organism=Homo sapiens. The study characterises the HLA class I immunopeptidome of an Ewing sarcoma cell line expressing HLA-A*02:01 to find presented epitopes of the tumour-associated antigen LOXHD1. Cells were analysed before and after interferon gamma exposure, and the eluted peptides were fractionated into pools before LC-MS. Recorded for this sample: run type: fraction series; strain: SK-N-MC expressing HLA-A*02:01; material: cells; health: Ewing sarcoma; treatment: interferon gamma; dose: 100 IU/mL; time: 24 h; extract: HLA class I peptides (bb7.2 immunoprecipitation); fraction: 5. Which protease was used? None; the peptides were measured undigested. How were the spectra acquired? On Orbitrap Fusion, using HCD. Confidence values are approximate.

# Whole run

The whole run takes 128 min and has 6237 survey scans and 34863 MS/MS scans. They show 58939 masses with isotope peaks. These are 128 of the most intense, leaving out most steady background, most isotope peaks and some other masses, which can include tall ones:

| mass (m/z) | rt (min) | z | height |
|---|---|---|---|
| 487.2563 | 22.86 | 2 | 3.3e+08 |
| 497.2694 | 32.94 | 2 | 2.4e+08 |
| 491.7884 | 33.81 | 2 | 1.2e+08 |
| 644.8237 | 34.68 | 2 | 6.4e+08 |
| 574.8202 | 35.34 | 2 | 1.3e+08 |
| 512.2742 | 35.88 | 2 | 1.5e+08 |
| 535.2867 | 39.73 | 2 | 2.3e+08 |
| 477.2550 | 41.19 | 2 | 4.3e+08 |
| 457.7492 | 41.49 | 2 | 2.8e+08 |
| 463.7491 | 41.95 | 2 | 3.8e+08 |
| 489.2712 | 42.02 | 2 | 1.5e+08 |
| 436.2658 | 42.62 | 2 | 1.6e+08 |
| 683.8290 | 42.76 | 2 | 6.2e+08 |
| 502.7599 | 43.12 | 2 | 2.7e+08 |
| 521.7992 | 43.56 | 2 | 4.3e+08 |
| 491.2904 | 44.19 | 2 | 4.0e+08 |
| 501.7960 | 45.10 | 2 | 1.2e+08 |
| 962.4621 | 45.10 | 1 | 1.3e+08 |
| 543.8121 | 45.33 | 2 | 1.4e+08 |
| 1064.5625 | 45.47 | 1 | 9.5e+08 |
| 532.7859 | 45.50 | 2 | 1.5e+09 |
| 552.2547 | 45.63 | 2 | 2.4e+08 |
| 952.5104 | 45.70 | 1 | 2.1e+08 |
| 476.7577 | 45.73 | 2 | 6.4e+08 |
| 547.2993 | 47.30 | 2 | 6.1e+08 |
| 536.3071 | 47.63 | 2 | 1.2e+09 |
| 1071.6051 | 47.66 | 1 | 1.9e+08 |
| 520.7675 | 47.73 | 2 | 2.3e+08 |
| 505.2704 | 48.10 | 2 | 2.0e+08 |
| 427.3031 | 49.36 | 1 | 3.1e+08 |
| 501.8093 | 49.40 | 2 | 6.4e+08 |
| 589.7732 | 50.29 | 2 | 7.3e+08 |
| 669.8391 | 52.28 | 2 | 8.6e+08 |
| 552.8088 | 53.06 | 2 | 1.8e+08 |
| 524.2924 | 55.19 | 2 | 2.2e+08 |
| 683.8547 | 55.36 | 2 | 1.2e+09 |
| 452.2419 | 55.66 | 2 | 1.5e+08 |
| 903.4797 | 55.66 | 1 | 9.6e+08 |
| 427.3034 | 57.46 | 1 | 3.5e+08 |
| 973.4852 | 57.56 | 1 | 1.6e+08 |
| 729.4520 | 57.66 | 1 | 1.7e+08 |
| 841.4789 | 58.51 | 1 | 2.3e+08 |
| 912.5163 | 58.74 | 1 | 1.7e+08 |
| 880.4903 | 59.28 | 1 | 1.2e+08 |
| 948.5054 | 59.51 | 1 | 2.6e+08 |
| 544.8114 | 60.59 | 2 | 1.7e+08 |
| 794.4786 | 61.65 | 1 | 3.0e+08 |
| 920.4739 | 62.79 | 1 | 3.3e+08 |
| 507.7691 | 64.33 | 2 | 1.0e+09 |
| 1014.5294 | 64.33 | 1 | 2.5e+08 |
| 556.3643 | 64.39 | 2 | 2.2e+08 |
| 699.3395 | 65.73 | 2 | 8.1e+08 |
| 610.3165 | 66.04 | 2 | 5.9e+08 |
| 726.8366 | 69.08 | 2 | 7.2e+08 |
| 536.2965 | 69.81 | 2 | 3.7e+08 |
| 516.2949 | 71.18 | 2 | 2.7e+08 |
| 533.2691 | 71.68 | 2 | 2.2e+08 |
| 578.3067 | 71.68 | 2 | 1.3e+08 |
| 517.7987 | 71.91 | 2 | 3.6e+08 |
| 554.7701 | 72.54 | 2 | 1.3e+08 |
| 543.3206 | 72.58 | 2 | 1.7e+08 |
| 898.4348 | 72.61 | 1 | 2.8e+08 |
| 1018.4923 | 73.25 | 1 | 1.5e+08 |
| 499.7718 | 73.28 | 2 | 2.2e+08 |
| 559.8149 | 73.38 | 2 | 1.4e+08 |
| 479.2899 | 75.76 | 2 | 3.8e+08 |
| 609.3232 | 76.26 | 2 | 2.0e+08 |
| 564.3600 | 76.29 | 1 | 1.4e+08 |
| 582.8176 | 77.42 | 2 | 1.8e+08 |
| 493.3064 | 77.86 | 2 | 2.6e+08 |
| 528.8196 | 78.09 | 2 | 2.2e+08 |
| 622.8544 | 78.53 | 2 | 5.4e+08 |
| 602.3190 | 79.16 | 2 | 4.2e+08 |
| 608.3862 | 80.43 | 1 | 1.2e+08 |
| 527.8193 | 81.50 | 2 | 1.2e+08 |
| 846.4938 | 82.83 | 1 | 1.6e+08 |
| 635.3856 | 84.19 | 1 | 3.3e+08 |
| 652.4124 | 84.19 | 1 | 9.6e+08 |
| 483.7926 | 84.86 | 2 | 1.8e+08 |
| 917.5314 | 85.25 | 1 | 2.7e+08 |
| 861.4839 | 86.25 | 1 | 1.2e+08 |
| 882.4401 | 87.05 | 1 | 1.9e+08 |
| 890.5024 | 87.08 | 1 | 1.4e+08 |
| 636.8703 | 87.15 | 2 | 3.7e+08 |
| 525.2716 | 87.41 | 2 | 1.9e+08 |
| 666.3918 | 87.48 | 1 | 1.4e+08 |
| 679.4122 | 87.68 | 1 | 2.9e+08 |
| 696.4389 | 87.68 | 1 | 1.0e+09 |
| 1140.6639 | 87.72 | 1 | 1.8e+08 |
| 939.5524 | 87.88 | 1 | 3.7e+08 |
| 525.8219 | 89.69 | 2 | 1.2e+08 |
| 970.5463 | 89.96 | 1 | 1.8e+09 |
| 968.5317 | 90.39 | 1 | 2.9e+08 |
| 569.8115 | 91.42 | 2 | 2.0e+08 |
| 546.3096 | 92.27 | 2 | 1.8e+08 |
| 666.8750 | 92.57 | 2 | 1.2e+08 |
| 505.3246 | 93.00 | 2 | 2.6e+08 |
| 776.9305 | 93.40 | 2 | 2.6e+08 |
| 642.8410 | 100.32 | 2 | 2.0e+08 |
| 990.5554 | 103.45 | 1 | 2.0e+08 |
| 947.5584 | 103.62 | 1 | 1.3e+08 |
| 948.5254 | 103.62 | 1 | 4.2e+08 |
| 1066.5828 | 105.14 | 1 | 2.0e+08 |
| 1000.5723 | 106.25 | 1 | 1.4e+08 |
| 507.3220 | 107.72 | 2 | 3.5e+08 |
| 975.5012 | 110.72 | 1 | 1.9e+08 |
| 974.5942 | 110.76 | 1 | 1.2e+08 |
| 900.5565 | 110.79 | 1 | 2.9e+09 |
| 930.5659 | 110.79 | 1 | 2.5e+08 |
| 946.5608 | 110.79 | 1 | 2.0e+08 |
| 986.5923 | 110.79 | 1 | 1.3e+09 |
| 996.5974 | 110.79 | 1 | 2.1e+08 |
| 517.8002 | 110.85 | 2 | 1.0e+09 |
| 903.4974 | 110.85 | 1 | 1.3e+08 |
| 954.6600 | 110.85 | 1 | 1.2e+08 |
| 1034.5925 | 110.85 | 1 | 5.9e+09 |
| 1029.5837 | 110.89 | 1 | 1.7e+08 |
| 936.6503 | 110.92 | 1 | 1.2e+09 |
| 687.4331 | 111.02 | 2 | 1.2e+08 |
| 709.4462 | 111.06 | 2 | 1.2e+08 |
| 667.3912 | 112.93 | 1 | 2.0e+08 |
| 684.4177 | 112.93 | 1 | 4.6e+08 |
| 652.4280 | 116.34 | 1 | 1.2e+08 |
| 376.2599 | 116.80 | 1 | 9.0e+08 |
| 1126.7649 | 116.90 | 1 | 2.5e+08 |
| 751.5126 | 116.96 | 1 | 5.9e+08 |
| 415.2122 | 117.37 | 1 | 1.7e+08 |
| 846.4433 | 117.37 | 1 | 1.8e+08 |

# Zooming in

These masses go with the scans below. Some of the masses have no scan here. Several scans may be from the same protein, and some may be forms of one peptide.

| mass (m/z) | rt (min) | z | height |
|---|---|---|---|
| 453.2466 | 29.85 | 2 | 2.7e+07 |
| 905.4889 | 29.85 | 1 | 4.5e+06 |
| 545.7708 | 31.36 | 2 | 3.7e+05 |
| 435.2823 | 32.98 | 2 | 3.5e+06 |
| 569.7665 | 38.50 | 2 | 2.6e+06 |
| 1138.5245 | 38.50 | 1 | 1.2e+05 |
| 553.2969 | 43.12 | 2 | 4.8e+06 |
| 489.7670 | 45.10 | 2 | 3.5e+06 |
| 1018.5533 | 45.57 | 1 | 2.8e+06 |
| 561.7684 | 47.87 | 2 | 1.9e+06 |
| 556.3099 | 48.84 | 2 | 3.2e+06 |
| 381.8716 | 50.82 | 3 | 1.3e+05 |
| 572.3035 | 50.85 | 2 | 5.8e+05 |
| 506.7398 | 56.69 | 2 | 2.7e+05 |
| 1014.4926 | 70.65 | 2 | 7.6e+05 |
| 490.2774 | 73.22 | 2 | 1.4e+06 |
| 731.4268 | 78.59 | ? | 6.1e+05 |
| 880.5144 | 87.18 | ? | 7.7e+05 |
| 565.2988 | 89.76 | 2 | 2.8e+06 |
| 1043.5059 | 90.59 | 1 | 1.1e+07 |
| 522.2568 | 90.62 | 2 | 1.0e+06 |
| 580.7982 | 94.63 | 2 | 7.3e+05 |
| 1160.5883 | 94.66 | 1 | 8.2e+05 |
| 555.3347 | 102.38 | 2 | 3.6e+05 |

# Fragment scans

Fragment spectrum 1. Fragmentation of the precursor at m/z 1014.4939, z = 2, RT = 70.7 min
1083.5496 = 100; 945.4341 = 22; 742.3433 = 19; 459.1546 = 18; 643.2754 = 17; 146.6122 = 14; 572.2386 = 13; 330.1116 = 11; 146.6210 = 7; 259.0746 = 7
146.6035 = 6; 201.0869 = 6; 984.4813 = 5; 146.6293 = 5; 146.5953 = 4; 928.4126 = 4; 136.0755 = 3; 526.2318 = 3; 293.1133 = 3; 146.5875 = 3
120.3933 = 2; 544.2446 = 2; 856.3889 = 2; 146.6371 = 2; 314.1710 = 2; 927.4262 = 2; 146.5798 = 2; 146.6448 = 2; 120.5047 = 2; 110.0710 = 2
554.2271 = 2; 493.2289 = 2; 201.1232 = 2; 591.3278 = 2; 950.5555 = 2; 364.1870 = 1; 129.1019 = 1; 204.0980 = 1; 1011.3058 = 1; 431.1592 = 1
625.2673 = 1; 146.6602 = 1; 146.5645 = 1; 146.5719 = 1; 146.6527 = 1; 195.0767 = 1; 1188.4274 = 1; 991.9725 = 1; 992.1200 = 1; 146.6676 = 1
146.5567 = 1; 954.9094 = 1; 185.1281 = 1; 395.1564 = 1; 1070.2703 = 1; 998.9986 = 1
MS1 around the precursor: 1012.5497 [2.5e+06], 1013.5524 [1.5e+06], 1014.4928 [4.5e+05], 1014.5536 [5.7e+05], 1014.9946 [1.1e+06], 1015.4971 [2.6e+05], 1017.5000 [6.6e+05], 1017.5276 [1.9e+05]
Peak labels: nothing assigned
Candidate: no confident match

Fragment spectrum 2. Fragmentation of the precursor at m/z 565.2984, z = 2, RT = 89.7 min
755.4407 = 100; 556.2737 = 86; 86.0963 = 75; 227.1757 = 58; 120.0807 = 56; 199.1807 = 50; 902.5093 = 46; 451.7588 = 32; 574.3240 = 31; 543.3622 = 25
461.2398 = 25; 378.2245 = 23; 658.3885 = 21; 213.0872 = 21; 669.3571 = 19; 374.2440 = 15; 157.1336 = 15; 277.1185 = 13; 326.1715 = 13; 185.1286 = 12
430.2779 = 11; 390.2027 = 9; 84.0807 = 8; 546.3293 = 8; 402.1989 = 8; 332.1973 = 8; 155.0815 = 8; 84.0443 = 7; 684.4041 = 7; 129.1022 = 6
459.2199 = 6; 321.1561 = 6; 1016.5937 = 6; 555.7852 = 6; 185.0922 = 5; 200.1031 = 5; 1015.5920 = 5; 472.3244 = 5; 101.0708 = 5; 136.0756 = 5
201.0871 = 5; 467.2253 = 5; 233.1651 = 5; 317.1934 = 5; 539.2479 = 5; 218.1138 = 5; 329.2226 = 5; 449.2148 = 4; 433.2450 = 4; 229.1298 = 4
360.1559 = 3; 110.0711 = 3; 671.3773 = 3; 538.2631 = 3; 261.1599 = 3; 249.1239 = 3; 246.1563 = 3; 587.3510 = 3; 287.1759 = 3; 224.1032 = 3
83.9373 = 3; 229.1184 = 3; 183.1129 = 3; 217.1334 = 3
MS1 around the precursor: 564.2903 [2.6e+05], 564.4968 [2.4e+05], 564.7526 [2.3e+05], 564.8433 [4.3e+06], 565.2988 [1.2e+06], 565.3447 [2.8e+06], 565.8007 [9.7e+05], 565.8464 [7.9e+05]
Peak labels: 218.11: y2 +QA, 402.20: y4 +PS, 459.22: y5 +G, 556.27: y6 +P, 669.36: y7 +L, 185.13: b2 +AL, 332.20: b3 +F, 461.24: b4 +E, 574.32: b5 +L, 671.38: b6 +P, 200.10: y2-H2O, 201.09: y2-NH3, 538.26: y6-H2O, 539.25: y6-NH3, 157.13: a2, 433.25: a4, 546.33: a5, 390.20: int LFE, 467.23: int PGPSQ, 84.04: E-H2O immonium, 86.10: L/I immonium, 101.07: Q immonium, 120.08: F immonium
Candidate: ALFELPGPSQA (prob. 0.99)
From: Pleckstrin homology domain-containing family G member 3 (PLEKHG3, A1L390)
Further peaks fit a co-eluting peptide: ILFPDIIARA/2 at m/z 564.84, with 227.18: b2, 246.16: y2, 317.19: y3, 374.24: b3, 430.28: y4, 543.36: y5, 658.39: y6, 755.44: y7, 902.51: y8, 1015.59: y9

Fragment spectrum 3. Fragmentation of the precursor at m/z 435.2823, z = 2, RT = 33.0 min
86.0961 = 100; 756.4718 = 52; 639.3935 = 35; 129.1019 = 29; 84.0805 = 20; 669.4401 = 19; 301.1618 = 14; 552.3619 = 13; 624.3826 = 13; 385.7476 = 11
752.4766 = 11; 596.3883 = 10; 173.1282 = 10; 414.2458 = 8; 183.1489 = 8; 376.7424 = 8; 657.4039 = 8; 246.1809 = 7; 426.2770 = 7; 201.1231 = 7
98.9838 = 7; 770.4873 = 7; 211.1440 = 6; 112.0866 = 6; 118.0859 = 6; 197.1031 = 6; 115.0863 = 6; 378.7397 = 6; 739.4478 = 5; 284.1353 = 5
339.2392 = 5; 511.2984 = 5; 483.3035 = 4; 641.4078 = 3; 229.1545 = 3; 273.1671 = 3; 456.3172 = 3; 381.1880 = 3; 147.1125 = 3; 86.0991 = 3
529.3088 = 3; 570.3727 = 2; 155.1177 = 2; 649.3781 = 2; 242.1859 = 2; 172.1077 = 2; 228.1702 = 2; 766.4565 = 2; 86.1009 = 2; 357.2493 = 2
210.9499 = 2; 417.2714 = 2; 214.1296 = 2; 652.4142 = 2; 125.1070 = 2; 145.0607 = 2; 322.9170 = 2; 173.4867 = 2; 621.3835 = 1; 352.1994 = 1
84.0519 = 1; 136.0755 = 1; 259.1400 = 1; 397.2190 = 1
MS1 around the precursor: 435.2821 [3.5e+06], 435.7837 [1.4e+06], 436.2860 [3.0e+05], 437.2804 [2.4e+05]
Peak labels: 118.09: y1 +V, 246.18: y2 +K, 456.32: y4 +PL, 669.44: y6 +GR, 756.47: y7 +S, 378.74: y7^2+, 201.12: b2 +LS, 414.25: b4 +GR, 511.30: b5 +P, 624.38: b6 +L, 752.48: b7 +K, 376.74: b7^2+, 228.17: y2-H2O, 229.15: y2-NH3, 652.41: y6-NH3, 739.45: y7-NH3, 397.22: b4-NH3, 173.13: a2, 483.30: a5, 596.39: a6, 426.28: parent-H2O^2+, 145.06: int SG, 183.15: int PL-CO, 211.14: int PL, 214.13: int GR, 242.19: int LK, 301.16: int SGR, 339.24: int PLK, 84.08: K-NH3 immonium, 86.10: L/I immonium, 112.09: R-NH3 immonium
Candidate: LSGRPLKV (prob. 0.90)
From: Heterogeneous nuclear ribonucleoprotein M (HNRNPM, P52272)

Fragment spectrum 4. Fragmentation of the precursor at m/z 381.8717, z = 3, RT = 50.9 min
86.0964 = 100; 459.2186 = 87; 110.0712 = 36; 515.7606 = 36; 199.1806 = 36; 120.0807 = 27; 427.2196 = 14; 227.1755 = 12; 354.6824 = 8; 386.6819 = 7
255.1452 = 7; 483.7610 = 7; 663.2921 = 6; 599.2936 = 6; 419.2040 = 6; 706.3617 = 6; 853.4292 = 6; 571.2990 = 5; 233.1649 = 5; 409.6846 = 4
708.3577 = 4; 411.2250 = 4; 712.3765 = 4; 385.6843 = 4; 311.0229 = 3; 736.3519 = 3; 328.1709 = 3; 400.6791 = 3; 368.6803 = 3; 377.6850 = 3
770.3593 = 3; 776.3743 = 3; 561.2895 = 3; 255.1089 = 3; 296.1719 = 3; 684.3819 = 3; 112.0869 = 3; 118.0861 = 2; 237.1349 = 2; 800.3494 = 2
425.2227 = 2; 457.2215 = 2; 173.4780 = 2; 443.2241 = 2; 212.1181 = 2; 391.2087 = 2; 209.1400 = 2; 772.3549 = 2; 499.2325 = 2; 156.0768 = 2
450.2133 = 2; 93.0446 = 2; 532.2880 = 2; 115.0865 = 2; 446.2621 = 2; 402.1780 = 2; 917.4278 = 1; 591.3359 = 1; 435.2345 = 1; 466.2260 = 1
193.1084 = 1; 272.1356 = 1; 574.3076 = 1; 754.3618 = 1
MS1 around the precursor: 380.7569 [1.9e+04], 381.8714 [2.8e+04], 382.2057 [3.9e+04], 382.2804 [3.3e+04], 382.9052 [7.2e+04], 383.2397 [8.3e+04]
Peak labels: 118.09: y1 +V, 255.15: y2 +H, 402.18: y3 +M[Oxidation], 499.23: y4 +P, 328.17: y5^2+ +R, 770.36: y6 +D, 385.68: y6^2+, 917.43: y7 +F, 459.22: y7^2+, 515.76: y8^2+ +L, 227.18: b2 +LL, 237.13: y2-H2O, 435.23: y4-CH4SO, 591.34: y5-CH4SO, 296.17: y5-CH4SO^2+, 706.36: y6-CH4SO, 853.43: y7-CH4SO, 427.22: y7-CH4SO^2+, 450.21: y7-H2O^2+, 483.76: y8-CH4SO^2+, 199.18: a2, 272.14: int DR, 419.20: int FDR, 532.29: int LFDR, 86.10: L/I immonium, 110.07: H immonium, 112.09: R-NH3 immonium, 120.08: F immonium
Candidate: LLFDRPM[Oxidation]HV (prob. 0.99)
From: Heterogeneous nuclear ribonucleoprotein M (HNRNPM, P52272)

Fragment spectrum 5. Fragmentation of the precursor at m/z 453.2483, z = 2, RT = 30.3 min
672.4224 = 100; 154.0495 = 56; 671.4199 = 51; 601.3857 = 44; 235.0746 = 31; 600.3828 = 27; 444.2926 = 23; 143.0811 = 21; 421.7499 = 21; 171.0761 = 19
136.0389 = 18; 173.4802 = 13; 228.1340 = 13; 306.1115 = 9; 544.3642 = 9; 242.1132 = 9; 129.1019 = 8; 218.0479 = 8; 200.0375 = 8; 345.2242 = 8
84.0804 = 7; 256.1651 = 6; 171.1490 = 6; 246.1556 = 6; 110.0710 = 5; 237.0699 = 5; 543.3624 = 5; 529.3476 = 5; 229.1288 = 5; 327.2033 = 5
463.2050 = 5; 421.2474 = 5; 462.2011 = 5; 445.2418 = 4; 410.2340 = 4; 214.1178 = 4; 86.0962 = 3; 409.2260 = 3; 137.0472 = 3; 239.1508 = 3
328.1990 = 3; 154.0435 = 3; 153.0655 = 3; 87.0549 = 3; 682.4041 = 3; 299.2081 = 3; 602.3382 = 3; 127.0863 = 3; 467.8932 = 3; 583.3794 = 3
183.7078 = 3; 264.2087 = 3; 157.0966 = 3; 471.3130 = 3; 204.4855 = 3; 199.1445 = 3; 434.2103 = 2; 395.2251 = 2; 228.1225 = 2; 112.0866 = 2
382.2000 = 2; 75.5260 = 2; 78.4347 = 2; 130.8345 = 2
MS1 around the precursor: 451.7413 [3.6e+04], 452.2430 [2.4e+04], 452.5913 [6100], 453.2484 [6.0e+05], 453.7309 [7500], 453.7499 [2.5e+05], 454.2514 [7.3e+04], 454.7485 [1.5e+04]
Peak labels: 246.16: y2 +RA, 345.22: y3 +V, 444.29: y4 +V, 543.36: y5 +V, 600.38: y6 +G, 671.42: y7 +A, 235.07: b2 +SM[Oxidation], 306.11: b3 +A, 462.20: b5 +GV, 229.13: y2-NH3, 328.20: y3-NH3, 171.08: b2-CH4SO, 242.11: b3-CH4SO, 421.25: parent-CH4SO^2+, 228.13: int AGV, 256.17: int GVV, 327.20: int AGVV, 112.09: R-NH3 immonium
Candidate: SM[Oxidation]AGVVVRA (prob. 0.99)
From: Heterogeneous nuclear ribonucleoprotein M (HNRNPM, P52272)

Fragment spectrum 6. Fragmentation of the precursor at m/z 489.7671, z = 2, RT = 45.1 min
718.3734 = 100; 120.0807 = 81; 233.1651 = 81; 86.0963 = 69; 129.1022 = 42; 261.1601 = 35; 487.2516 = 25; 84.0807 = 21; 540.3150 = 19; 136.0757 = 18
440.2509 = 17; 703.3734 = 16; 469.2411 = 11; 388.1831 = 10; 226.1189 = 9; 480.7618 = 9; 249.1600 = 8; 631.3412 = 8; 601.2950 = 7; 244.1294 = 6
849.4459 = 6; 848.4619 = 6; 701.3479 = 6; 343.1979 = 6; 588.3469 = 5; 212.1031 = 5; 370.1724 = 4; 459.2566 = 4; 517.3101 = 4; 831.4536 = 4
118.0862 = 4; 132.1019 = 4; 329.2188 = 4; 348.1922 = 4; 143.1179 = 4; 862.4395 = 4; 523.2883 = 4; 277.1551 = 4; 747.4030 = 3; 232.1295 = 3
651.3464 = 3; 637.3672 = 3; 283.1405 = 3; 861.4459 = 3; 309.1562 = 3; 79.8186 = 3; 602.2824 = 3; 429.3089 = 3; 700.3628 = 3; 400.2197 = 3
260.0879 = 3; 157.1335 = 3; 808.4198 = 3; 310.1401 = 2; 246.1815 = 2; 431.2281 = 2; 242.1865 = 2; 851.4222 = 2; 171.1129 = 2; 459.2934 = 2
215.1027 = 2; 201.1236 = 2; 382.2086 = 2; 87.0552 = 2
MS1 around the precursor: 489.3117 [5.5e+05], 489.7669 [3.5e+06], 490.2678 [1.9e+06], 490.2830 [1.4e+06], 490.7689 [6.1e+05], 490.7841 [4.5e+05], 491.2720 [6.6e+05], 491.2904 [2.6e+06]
Peak labels: 118.09: y1 +V, 232.13: y2 +N, 459.29: y4 +KV, 631.34: y6 +GD, 718.37: y7 +S, 831.45: y8 +I, 261.16: b2 +FI, 348.19: b3 +S, 747.40: b7, 861.45: b8 +N, 431.23: b8^2+, 215.10: y2-NH3, 700.36: y7-H2O, 701.35: y7-NH3, 233.17: a2, 480.76: parent-H2O^2+, 201.12: int IS, 244.13: int DK, 260.09: int SGD, 388.18: int SGDK, 400.22: int GDKV, 84.08: K-NH3 immonium, 86.10: L/I immonium, 87.06: N immonium, 120.08: F immonium
Candidate: FISGDKVNV (prob. 0.99)
From: Eukaryotic peptide chain release factor subunit 1 (ETF1, P62495)
Further peaks fit a co-eluting peptide: KLSPNPPNL/2 at m/z 490.28, with 132.10: y1, 242.19: b2, 329.22: b3, 343.20: y3, 440.25: y4, 540.32: b5, 637.37: b6, 651.35: y6, 848.46: b8

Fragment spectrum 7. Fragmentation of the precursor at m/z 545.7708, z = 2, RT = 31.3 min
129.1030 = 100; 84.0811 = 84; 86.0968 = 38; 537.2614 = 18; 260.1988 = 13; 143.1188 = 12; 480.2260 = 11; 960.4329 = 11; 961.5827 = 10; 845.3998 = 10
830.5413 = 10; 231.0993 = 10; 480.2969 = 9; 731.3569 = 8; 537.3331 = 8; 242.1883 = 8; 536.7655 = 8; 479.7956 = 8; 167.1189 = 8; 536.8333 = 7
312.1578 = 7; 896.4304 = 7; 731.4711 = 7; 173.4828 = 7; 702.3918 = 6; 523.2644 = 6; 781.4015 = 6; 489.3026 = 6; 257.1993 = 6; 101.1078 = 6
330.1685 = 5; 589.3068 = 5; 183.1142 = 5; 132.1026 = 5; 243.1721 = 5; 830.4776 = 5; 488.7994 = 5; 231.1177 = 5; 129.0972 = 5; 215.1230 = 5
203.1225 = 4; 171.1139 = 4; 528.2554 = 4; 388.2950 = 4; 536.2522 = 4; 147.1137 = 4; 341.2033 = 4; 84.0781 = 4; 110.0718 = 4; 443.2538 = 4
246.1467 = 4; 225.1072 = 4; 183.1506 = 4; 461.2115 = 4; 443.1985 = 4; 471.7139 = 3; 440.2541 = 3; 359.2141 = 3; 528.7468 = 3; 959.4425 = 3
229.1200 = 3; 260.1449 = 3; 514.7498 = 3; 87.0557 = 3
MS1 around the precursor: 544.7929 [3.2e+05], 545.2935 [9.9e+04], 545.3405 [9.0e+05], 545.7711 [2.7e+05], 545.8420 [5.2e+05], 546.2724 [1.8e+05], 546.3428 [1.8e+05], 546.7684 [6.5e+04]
Peak labels: 132.10: y1 +L, 246.15: y2 +N, 171.11: b2 +GL, 731.36: b7, 845.40: b8 +N, 959.44: b9 +N, 480.23: b9^2+, 229.12: y2-NH3, 781.40: b8-CH4SO, 471.71: b9-NH3^2+, 143.12: a2, 536.77: parent-H2O^2+, 537.26: parent-NH3^2+, 86.10: L/I immonium, 87.06: N immonium
Candidate: GLERM[Oxidation]GANNL (prob. 0.90)
From: Heterogeneous nuclear ribonucleoprotein M (HNRNPM, P52272)

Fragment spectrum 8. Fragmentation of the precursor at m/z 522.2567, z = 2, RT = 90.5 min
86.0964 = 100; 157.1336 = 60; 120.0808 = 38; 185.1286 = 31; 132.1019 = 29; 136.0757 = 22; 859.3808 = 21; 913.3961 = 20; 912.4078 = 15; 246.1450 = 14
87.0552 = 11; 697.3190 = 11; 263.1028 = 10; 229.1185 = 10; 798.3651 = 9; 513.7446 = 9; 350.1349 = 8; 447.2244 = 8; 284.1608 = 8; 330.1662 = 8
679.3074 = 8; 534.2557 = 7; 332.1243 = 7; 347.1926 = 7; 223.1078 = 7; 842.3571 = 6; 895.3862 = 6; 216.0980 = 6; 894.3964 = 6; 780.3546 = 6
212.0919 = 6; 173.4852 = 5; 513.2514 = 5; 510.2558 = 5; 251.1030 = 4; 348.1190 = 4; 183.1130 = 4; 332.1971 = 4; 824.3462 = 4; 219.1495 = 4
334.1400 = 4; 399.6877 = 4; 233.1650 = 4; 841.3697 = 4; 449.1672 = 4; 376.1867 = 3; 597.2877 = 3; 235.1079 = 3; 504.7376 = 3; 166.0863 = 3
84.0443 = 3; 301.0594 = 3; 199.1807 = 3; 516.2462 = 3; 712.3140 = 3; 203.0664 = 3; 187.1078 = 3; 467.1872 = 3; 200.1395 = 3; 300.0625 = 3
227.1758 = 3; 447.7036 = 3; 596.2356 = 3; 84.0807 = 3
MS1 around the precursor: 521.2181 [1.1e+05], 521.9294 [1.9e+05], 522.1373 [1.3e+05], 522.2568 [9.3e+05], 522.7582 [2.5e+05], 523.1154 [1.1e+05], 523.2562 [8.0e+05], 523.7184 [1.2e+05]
Peak labels: 132.10: y1 +L, 246.15: y2 +N, 347.19: y3 +T, 510.26: y4 +Y, 597.29: y5 +S, 712.31: y6 +D, 859.38: y7 +F, 185.13: b2 +AL, 332.20: b3 +F, 447.22: b4 +D, 534.26: b5 +S, 697.32: b6 +Y, 798.37: b7 +T, 912.41: b8 +N, 229.12: y2-NH3, 330.17: y3-NH3, 841.37: y7-H2O, 842.36: y7-NH3, 516.25: b5-H2O, 679.31: b6-H2O, 780.35: b7-H2O, 894.40: b8-H2O, 895.39: b8-NH3, 157.13: a2, 513.25: parent-H2O^2+, 513.74: parent-NH3^2+, 203.07: int DS, 216.10: int TN, 223.11: int SY-CO, 235.11: int FD-CO, 251.10: int SY, 263.10: int FD, 332.12: int FDS-H2O, 350.13: int FDS, 376.19: int LFD, 86.10: L/I immonium, 87.06: N immonium, 120.08: F immonium, 136.08: Y immonium
Candidate: ALFDSYTNL (prob. 0.99)
From: Abl interactor 2 (ABI2, Q9NYB9)

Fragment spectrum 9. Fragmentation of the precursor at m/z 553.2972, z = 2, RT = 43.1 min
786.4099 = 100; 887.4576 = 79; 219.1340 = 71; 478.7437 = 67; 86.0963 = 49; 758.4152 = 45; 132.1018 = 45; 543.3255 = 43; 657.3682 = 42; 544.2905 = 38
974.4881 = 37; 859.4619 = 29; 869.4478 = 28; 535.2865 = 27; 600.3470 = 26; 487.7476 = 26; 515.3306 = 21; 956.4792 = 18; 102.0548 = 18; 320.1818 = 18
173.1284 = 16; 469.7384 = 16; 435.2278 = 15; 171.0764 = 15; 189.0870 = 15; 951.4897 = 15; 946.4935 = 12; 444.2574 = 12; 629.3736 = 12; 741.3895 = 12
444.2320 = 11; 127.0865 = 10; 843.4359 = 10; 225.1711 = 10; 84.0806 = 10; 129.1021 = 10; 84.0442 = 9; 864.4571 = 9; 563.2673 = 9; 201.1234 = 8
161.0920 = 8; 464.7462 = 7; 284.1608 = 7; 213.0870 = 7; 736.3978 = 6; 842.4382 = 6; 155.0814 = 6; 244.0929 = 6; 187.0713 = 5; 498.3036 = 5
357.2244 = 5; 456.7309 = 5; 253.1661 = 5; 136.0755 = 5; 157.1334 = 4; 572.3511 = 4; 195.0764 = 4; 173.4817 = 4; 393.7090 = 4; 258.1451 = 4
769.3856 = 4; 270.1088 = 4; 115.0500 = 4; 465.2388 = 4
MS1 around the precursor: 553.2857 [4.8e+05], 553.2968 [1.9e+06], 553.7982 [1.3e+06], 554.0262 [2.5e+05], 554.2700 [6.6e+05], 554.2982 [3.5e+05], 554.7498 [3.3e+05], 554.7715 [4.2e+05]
Peak labels: 132.10: y1 +L, 219.13: y2 +S, 320.18: y3 +T, 563.27: y6 +GGE, 357.22: b3 +RLS, 444.26: b4 +S, 543.33: b5 +V, 600.35: b6 +G, 657.37: b7 +G, 786.41: b8 +E, 393.71: b8^2+, 887.46: b9 +T, 444.23: b9^2+, 974.49: b10 +S, 487.75: b10^2+, 201.12: y2-H2O, 253.17: b2-NH3, 769.39: b8-NH3, 869.45: b9-H2O, 435.23: b9-H2O^2+, 956.48: b10-H2O, 478.74: b10-H2O^2+, 515.33: a5, 572.35: a6, 629.37: a7, 758.42: a8, 859.46: a9, 946.49: a10, 544.29: parent-H2O^2+, 115.05: int GG, 161.09: int TS-CO, 171.08: int TS-H2O, 187.07: int GE, 189.09: int TS, 244.09: int GGE, 84.04: E-H2O immonium, 86.10: L/I immonium, 102.05: E immonium
Candidate: RLSSVGGETSL (prob. 0.99)
From: Kinase D-interacting substrate of 220 kDa (KIDINS220, Q9ULH0)

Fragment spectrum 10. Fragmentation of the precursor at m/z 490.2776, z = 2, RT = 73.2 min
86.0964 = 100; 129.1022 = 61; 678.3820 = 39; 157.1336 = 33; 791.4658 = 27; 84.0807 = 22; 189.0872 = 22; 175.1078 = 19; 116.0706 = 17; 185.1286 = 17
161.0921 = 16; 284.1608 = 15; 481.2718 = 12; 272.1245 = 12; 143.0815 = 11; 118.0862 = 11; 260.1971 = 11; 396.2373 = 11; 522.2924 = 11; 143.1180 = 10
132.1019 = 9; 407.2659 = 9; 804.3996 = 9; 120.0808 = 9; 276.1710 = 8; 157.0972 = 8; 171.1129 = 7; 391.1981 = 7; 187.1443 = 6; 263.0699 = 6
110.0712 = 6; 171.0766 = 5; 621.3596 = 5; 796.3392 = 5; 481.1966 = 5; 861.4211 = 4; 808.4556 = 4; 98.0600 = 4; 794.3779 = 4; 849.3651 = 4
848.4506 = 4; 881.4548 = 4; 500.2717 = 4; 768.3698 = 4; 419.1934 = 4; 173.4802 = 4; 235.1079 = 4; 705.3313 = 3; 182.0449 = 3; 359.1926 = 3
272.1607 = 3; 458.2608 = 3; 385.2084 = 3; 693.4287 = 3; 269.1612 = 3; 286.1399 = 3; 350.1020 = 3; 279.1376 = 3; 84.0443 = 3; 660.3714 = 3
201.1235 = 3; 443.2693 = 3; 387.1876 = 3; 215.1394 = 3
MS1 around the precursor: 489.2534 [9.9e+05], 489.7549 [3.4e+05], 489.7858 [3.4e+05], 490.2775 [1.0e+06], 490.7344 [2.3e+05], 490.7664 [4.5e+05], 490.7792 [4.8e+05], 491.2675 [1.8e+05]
Peak labels: 132.10: y1 +I, 260.20: y2 +K, 407.27: y3 +F, 522.29: y4 +D, 621.36: y5 +V, 678.38: y6 +G, 791.47: y7 +I, 396.24: y7^2+, 189.09: b2 +ST, 359.19: b4 +IG, 458.26: b5 +V, 848.45: b8 +DFK, 660.37: y6-H2O, 171.08: b2-H2O, 284.16: b3-H2O, 161.09: a2, 481.27: parent-H2O^2+, 129.10: int GV-CO, 143.12: int IG-CO, 157.10: int GV, 171.11: int IG, 187.14: int TI-CO, 215.14: int TI, 272.12: int GVD, 276.17: int FK, 385.21: int IGVD, 391.20: int DFK, 419.19: int GVDF, 84.08: K-NH3 immonium, 86.10: L/I immonium, 120.08: F immonium
Candidate: STIGVDFKI (prob. 0.99)
From: Ras-related protein Rab-1A (RAB1A, P62820) (or a close relative)
Further peaks fit a co-eluting peptide: ALSDISDM[Oxidation]L/2 at m/z 490.74, with 185.13: b2, 272.16: b3, 279.14: y2, 387.19: b4, 481.20: y4, 500.27: b5, 796.34: y7, 849.37: b8

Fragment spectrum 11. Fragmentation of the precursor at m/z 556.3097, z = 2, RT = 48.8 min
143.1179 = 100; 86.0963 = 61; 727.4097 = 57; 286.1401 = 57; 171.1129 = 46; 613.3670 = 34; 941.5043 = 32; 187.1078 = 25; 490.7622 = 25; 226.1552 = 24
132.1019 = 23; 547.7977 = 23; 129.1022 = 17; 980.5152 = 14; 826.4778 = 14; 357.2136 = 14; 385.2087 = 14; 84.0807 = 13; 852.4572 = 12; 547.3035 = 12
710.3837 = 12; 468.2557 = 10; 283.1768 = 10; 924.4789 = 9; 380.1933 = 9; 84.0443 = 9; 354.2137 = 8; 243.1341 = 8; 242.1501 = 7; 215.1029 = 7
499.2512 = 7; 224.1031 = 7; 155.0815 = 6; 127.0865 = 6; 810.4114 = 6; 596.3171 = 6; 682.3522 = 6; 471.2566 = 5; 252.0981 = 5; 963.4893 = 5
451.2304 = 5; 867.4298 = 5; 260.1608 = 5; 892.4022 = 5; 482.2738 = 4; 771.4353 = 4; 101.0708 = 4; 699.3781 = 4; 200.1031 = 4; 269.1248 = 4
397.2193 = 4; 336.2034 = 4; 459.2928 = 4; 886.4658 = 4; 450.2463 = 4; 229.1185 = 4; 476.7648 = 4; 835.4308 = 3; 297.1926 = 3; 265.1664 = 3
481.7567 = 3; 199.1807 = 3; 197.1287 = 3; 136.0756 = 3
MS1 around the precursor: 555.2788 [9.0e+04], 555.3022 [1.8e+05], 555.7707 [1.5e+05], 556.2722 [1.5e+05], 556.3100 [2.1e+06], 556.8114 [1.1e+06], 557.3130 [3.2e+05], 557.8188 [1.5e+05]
Peak labels: 132.10: y1 +L, 260.16: y2 +Q, 459.29: y4 +KA, 613.37: y6 +GP, 727.41: y7 +N, 826.48: y8 +V, 941.50: y9 +D, 471.26: y9^2+, 171.11: b2 +GI, 286.14: b3 +D, 385.21: b4 +V, 499.25: b5 +N, 852.46: b9, 980.52: b10 +Q, 490.76: b10^2+, 242.15: y2-H2O, 243.13: y2-NH3, 710.38: y7-NH3, 924.48: y9-NH3, 835.43: b9-NH3, 963.49: b10-NH3, 481.76: b10-H2O^2+, 143.12: a2, 357.21: a4, 547.30: parent-H2O^2+, 547.80: parent-NH3^2+, 127.09: int GP-CO, 155.08: int GP, 187.11: int DV-CO, 200.10: int AQ, 215.10: int DV, 226.16: int PK, 229.12: int ID, 269.12: int NGP, 283.18: int GPK, 297.19: int PKA, 354.21: int GPKA, 397.22: int NGPK, 84.04: Q-NH3 immonium, 84.08: K-NH3 immonium, 86.10: L/I immonium, 101.07: Q immonium
Candidate: GIDVNGPKAQL (prob. 0.99)
From: UBX domain-containing protein 7 (UBXN7, O94888)

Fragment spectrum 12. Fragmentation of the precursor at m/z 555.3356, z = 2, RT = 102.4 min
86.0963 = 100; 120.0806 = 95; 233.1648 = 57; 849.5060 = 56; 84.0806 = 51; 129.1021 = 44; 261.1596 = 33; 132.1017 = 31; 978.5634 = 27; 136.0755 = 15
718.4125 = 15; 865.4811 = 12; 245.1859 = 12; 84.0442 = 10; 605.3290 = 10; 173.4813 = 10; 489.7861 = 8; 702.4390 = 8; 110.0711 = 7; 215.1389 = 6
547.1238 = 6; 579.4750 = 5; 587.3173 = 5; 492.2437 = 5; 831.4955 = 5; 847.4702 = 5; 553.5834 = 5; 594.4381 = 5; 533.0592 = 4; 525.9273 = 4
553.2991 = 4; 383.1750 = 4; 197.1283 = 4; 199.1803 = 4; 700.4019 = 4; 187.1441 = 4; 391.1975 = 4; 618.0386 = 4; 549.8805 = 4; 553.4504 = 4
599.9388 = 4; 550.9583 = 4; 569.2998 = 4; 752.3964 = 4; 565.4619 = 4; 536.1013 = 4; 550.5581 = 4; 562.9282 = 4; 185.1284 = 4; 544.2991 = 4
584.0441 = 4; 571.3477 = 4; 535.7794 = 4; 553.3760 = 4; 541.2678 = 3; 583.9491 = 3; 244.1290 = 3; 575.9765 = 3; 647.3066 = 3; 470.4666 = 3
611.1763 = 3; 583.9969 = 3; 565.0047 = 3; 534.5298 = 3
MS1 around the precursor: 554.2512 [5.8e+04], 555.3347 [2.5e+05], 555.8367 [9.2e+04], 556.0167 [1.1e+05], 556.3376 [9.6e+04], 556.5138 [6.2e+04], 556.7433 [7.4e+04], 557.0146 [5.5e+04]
Peak labels: 132.10: y1 +I, 245.19: y2 +L, 702.44: y6, 849.51: y7 +F, 261.16: b2 +FL, 752.40: b6, 865.48: b7 +L, 978.56: b8 +L, 489.79: b8^2+, 831.50: y7-H2O, 847.47: b7-H2O, 233.16: a2, 187.14: int TL-CO, 197.13: int TL-H2O, 215.14: int TL, 244.13: int DK, 391.20: int FDK, 492.24: int FDKT, 84.08: K-NH3 immonium, 86.10: L/I immonium, 120.08: F immonium
Candidate: FLFDKTLLI (prob. 0.85)
From: Pleckstrin homology domain-containing family G member 3 (PLEKHG3, A1L390)

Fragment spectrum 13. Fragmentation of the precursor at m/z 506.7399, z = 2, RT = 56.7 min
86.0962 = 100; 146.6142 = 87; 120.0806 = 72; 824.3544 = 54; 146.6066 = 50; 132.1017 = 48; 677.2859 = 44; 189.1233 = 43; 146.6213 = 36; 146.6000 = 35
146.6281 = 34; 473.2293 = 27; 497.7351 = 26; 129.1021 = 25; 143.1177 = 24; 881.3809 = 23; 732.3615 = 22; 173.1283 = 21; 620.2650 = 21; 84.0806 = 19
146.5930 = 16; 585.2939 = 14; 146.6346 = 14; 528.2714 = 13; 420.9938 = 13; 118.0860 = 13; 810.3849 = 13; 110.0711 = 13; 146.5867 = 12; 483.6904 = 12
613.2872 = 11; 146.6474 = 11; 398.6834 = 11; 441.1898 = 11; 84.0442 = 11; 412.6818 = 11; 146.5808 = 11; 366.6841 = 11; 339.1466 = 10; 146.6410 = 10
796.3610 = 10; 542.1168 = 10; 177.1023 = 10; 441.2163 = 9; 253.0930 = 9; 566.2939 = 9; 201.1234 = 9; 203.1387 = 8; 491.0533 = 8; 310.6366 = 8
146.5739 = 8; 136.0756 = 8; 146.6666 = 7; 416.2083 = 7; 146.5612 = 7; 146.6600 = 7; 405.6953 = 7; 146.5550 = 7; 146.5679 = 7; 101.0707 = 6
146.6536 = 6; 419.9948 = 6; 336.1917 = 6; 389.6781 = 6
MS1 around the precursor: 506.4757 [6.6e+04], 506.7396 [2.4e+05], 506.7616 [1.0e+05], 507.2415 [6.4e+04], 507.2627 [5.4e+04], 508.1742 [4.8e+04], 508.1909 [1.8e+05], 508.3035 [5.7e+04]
Peak labels: 132.10: y1 +L, 189.12: y2 +G, 336.19: y3 +F, 416.21: b4, 473.23: b5 +G, 620.27: b6 +M[Oxidation], 310.64: b6^2+, 677.29: b7 +G, 339.15: b7^2+, 824.35: b8 +F, 412.68: b8^2+, 881.38: b9 +G, 441.19: b9^2+, 613.29: b7-CH4SO, 796.36: a8, 497.74: parent-H2O^2+, 86.10: L/I immonium, 120.08: F immonium
Candidate: RMGAGM[Oxidation]GFGL (prob. 0.99)
From: Heterogeneous nuclear ribonucleoprotein M (HNRNPM, P52272)

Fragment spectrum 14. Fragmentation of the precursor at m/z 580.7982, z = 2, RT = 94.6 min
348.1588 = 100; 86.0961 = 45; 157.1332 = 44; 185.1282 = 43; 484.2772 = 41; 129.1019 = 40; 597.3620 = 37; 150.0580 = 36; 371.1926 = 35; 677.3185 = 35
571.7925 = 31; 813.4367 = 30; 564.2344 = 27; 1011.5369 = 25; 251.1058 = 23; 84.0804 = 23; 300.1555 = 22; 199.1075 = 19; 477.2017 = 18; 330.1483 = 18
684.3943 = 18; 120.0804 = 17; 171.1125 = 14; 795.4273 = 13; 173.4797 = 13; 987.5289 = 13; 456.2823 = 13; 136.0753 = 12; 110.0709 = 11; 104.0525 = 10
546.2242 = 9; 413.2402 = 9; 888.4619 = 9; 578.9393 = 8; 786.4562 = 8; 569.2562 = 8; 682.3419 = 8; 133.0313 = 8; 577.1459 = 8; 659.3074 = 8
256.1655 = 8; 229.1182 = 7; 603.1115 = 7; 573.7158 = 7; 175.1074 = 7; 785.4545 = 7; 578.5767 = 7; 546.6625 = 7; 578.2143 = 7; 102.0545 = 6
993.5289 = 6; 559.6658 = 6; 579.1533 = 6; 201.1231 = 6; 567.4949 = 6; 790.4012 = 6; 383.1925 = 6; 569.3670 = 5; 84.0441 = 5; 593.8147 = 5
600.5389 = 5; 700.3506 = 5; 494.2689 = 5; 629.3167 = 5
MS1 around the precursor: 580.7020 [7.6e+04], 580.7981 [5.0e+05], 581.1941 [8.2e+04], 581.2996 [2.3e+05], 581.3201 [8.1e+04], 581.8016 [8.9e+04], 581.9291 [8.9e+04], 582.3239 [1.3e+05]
Peak labels: 150.06: y1 +M, 251.11: y2 +T, 348.16: y3 +P, 477.20: y4 +E, 564.23: y5 +S, 677.32: y6 +L, 790.40: y7 +I, 185.13: b2 +AL, 256.17: b3 +A, 371.19: b4 +D, 484.28: b5 +I, 597.36: b6 +L, 684.39: b7 +S, 813.44: b8 +E, 1011.54: b10 +PT, 330.15: y3-H2O, 546.22: y5-H2O, 659.31: y6-H2O, 795.43: b8-H2O, 993.53: b10-H2O, 157.13: a2, 456.28: a5, 569.37: a6, 571.79: parent-H2O^2+, 171.11: int PT-CO, 199.11: int PT, 201.12: int LS, 229.12: int DI, 300.16: int LAD, 413.24: int LADI, 84.04: E-H2O immonium, 86.10: L/I immonium, 102.05: E immonium, 104.05: M immonium
Candidate: ALADILSEPTM (prob. 0.99)
From: Kinase D-interacting substrate of 220 kDa (KIDINS220, Q9ULH0)

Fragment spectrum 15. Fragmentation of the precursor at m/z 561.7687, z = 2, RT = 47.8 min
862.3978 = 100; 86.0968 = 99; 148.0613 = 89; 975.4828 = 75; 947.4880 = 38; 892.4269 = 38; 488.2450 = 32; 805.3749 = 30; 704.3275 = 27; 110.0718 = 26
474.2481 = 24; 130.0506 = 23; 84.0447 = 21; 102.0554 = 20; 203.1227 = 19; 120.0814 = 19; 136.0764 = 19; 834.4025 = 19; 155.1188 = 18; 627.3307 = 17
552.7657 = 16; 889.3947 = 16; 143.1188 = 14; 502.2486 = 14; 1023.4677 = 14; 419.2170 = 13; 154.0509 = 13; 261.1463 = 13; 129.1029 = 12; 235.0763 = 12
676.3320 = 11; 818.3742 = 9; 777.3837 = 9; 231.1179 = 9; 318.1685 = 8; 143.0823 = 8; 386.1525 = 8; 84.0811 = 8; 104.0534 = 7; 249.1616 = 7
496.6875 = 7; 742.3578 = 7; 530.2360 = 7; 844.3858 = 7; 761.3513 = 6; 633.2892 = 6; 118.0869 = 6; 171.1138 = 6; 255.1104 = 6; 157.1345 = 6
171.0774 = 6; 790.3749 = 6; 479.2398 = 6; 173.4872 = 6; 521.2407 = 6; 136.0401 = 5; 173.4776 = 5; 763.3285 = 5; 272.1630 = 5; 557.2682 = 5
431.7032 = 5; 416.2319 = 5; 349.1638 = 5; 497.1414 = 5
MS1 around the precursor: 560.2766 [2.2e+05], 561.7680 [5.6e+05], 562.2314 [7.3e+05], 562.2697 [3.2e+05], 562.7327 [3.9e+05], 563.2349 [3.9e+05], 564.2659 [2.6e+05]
Peak labels: 148.06: y1 +E, 261.15: y2 +L, 318.17: y3 +G, 419.22: y4 +T, 892.43: y8, 1023.47: y9 +M, 231.12: b2 +VM, 502.25: b4 +DR, 633.29: b5 +M, 704.33: b6 +A, 805.37: b7 +T, 862.40: b8 +G, 431.70: b8^2+, 975.48: b9 +L, 488.25: b9^2+, 130.05: y1-H2O, 844.39: b8-H2O, 479.24: b9-H2O^2+, 203.12: a2, 676.33: a6, 777.38: a7, 834.40: a8, 947.49: a9, 552.77: parent-H2O^2+, 143.12: int GL-CO, 171.11: int GL, 272.16: int TGL, 84.04: E-H2O immonium, 86.10: L/I immonium, 102.06: E immonium, 104.05: M immonium
Candidate: VMDRMATGLE (prob. 0.99)
From: Heterogeneous nuclear ribonucleoprotein M (HNRNPM, P52272)

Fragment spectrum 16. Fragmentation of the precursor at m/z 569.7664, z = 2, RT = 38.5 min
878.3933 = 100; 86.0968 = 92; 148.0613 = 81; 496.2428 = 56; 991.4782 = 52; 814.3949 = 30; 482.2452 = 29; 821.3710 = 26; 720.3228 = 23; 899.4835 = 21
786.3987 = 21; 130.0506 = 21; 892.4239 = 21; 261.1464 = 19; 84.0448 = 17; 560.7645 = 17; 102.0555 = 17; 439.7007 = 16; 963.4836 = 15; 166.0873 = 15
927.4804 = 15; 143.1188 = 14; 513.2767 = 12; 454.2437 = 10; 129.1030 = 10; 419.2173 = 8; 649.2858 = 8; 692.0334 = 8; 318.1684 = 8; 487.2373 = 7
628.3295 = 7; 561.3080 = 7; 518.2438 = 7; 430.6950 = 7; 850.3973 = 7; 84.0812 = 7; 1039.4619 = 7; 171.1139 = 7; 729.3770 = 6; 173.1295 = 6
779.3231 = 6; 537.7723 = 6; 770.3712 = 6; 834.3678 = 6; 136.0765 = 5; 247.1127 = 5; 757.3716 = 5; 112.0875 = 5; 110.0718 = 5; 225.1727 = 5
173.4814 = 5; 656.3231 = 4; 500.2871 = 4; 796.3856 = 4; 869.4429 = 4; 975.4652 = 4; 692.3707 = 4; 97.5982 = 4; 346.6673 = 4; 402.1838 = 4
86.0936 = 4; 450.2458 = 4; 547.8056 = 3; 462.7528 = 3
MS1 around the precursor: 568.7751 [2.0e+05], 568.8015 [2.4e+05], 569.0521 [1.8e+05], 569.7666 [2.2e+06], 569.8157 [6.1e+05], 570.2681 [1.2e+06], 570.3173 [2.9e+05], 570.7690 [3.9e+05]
Against scan 15, this peptide measures about 16.00 Da heavier. The peaks in common include scan 15's y1, y2, y3, y4 and y8. Shifted by that mass: that scan's b2 to 247.11, b4 to 518.24, b5 to 649.29, b6 to 720.32, b7 to 821.37.
Peak labels: 148.06: y1 +E, 261.15: y2 +L, 318.17: y3 +G, 419.22: y4 +T, 892.42: y8, 1039.46: y9 +M[Oxidation], 247.11: b2 +VM[Oxidation], 518.24: b4 +DR, 649.29: b5 +M, 720.32: b6 +A, 821.37: b7 +T, 878.39: b8 +G, 439.70: b8^2+, 991.48: b9 +L, 496.24: b9^2+, 130.05: y1-H2O, 975.47: y9-CH4SO, 454.24: b4-CH4SO, 656.32: b6-CH4SO, 757.37: b7-CH4SO, 402.18: b7-H2O^2+, 814.39: b8-CH4SO, 430.70: b8-H2O^2+, 927.48: b9-CH4SO, 487.24: b9-H2O^2+, 850.40: a8, 963.48: a9, 537.77: parent-CH4SO^2+, 560.76: parent-H2O^2+, 143.12: int GL-CO, 171.11: int GL, 84.04: E-H2O immonium, 86.10: L/I immonium, 102.06: E immonium, 112.09: R-NH3 immonium
Candidate: VM[Oxidation]DRMATGLE (prob. 0.99)
From: Heterogeneous nuclear ribonucleoprotein M (HNRNPM, P52272)

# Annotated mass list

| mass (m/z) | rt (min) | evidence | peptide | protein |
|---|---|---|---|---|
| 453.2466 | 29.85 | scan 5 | SM[Oxidation]AGVVVRA | HNRNPM |
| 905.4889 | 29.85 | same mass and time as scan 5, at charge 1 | SM[Oxidation]AGVVVRA | HNRNPM |
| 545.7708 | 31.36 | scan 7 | GLERM[Oxidation]GANNL | HNRNPM |
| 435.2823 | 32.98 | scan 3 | LSGRPLKV | HNRNPM |
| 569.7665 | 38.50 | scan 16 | VM[Oxidation]DRMATGLE | HNRNPM |
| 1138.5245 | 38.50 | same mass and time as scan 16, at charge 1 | VM[Oxidation]DRMATGLE | HNRNPM |
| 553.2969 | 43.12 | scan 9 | RLSSVGGETSL | KIDINS220 |
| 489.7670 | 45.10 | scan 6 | FISGDKVNV | ETF1 |
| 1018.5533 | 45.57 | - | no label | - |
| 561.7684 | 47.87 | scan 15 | VMDRMATGLE | HNRNPM |
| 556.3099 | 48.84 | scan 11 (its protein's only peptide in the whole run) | GIDVNGPKAQL | UBXN7 (rests on one peptide) |
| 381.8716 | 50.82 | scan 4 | LLFDRPM[Oxidation]HV | HNRNPM |
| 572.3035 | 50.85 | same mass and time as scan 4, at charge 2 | LLFDRPM[Oxidation]HV | HNRNPM |
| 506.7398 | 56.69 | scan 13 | RMGAGM[Oxidation]GFGL | HNRNPM |
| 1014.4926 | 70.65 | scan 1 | no label | - |
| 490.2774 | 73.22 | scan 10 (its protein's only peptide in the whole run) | STIGVDFKI | RAB1A (or a close relative) (rests on one peptide) |
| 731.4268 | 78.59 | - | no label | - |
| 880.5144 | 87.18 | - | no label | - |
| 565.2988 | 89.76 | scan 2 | ALFELPGPSQA | PLEKHG3 |
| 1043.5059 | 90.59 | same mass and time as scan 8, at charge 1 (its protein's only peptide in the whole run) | ALFDSYTNL | ABI2 (rests on one peptide) |
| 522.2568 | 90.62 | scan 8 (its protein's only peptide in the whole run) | ALFDSYTNL | ABI2 (rests on one peptide) |
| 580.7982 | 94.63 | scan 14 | ALADILSEPTM | KIDINS220 |
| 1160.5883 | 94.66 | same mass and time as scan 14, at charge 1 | ALADILSEPTM | KIDINS220 |
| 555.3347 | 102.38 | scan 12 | FLFDKTLLI | PLEKHG3 |

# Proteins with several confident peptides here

- Scans 2 and 12: 2 peptides of Pleckstrin homology domain-containing family G member 3 (PLEKHG3, A1L390). These scans cover residues 321-329 and 785-795 of its 1219 residues.
- Scans 3, 4, 5, 7, 13, 15 and 16: 6 peptides of Heterogeneous nuclear ribonucleoprotein M (HNRNPM, P52272). These scans cover residues 137-144, 225-233, 268-276, 485-494 and 547-563 of its 730 residues.
- Scans 9 and 14: 2 peptides of Kinase D-interacting substrate of 220 kDa (KIDINS220, Q9ULH0). These scans cover residues 446-456 and 604-614 of its 1771 residues.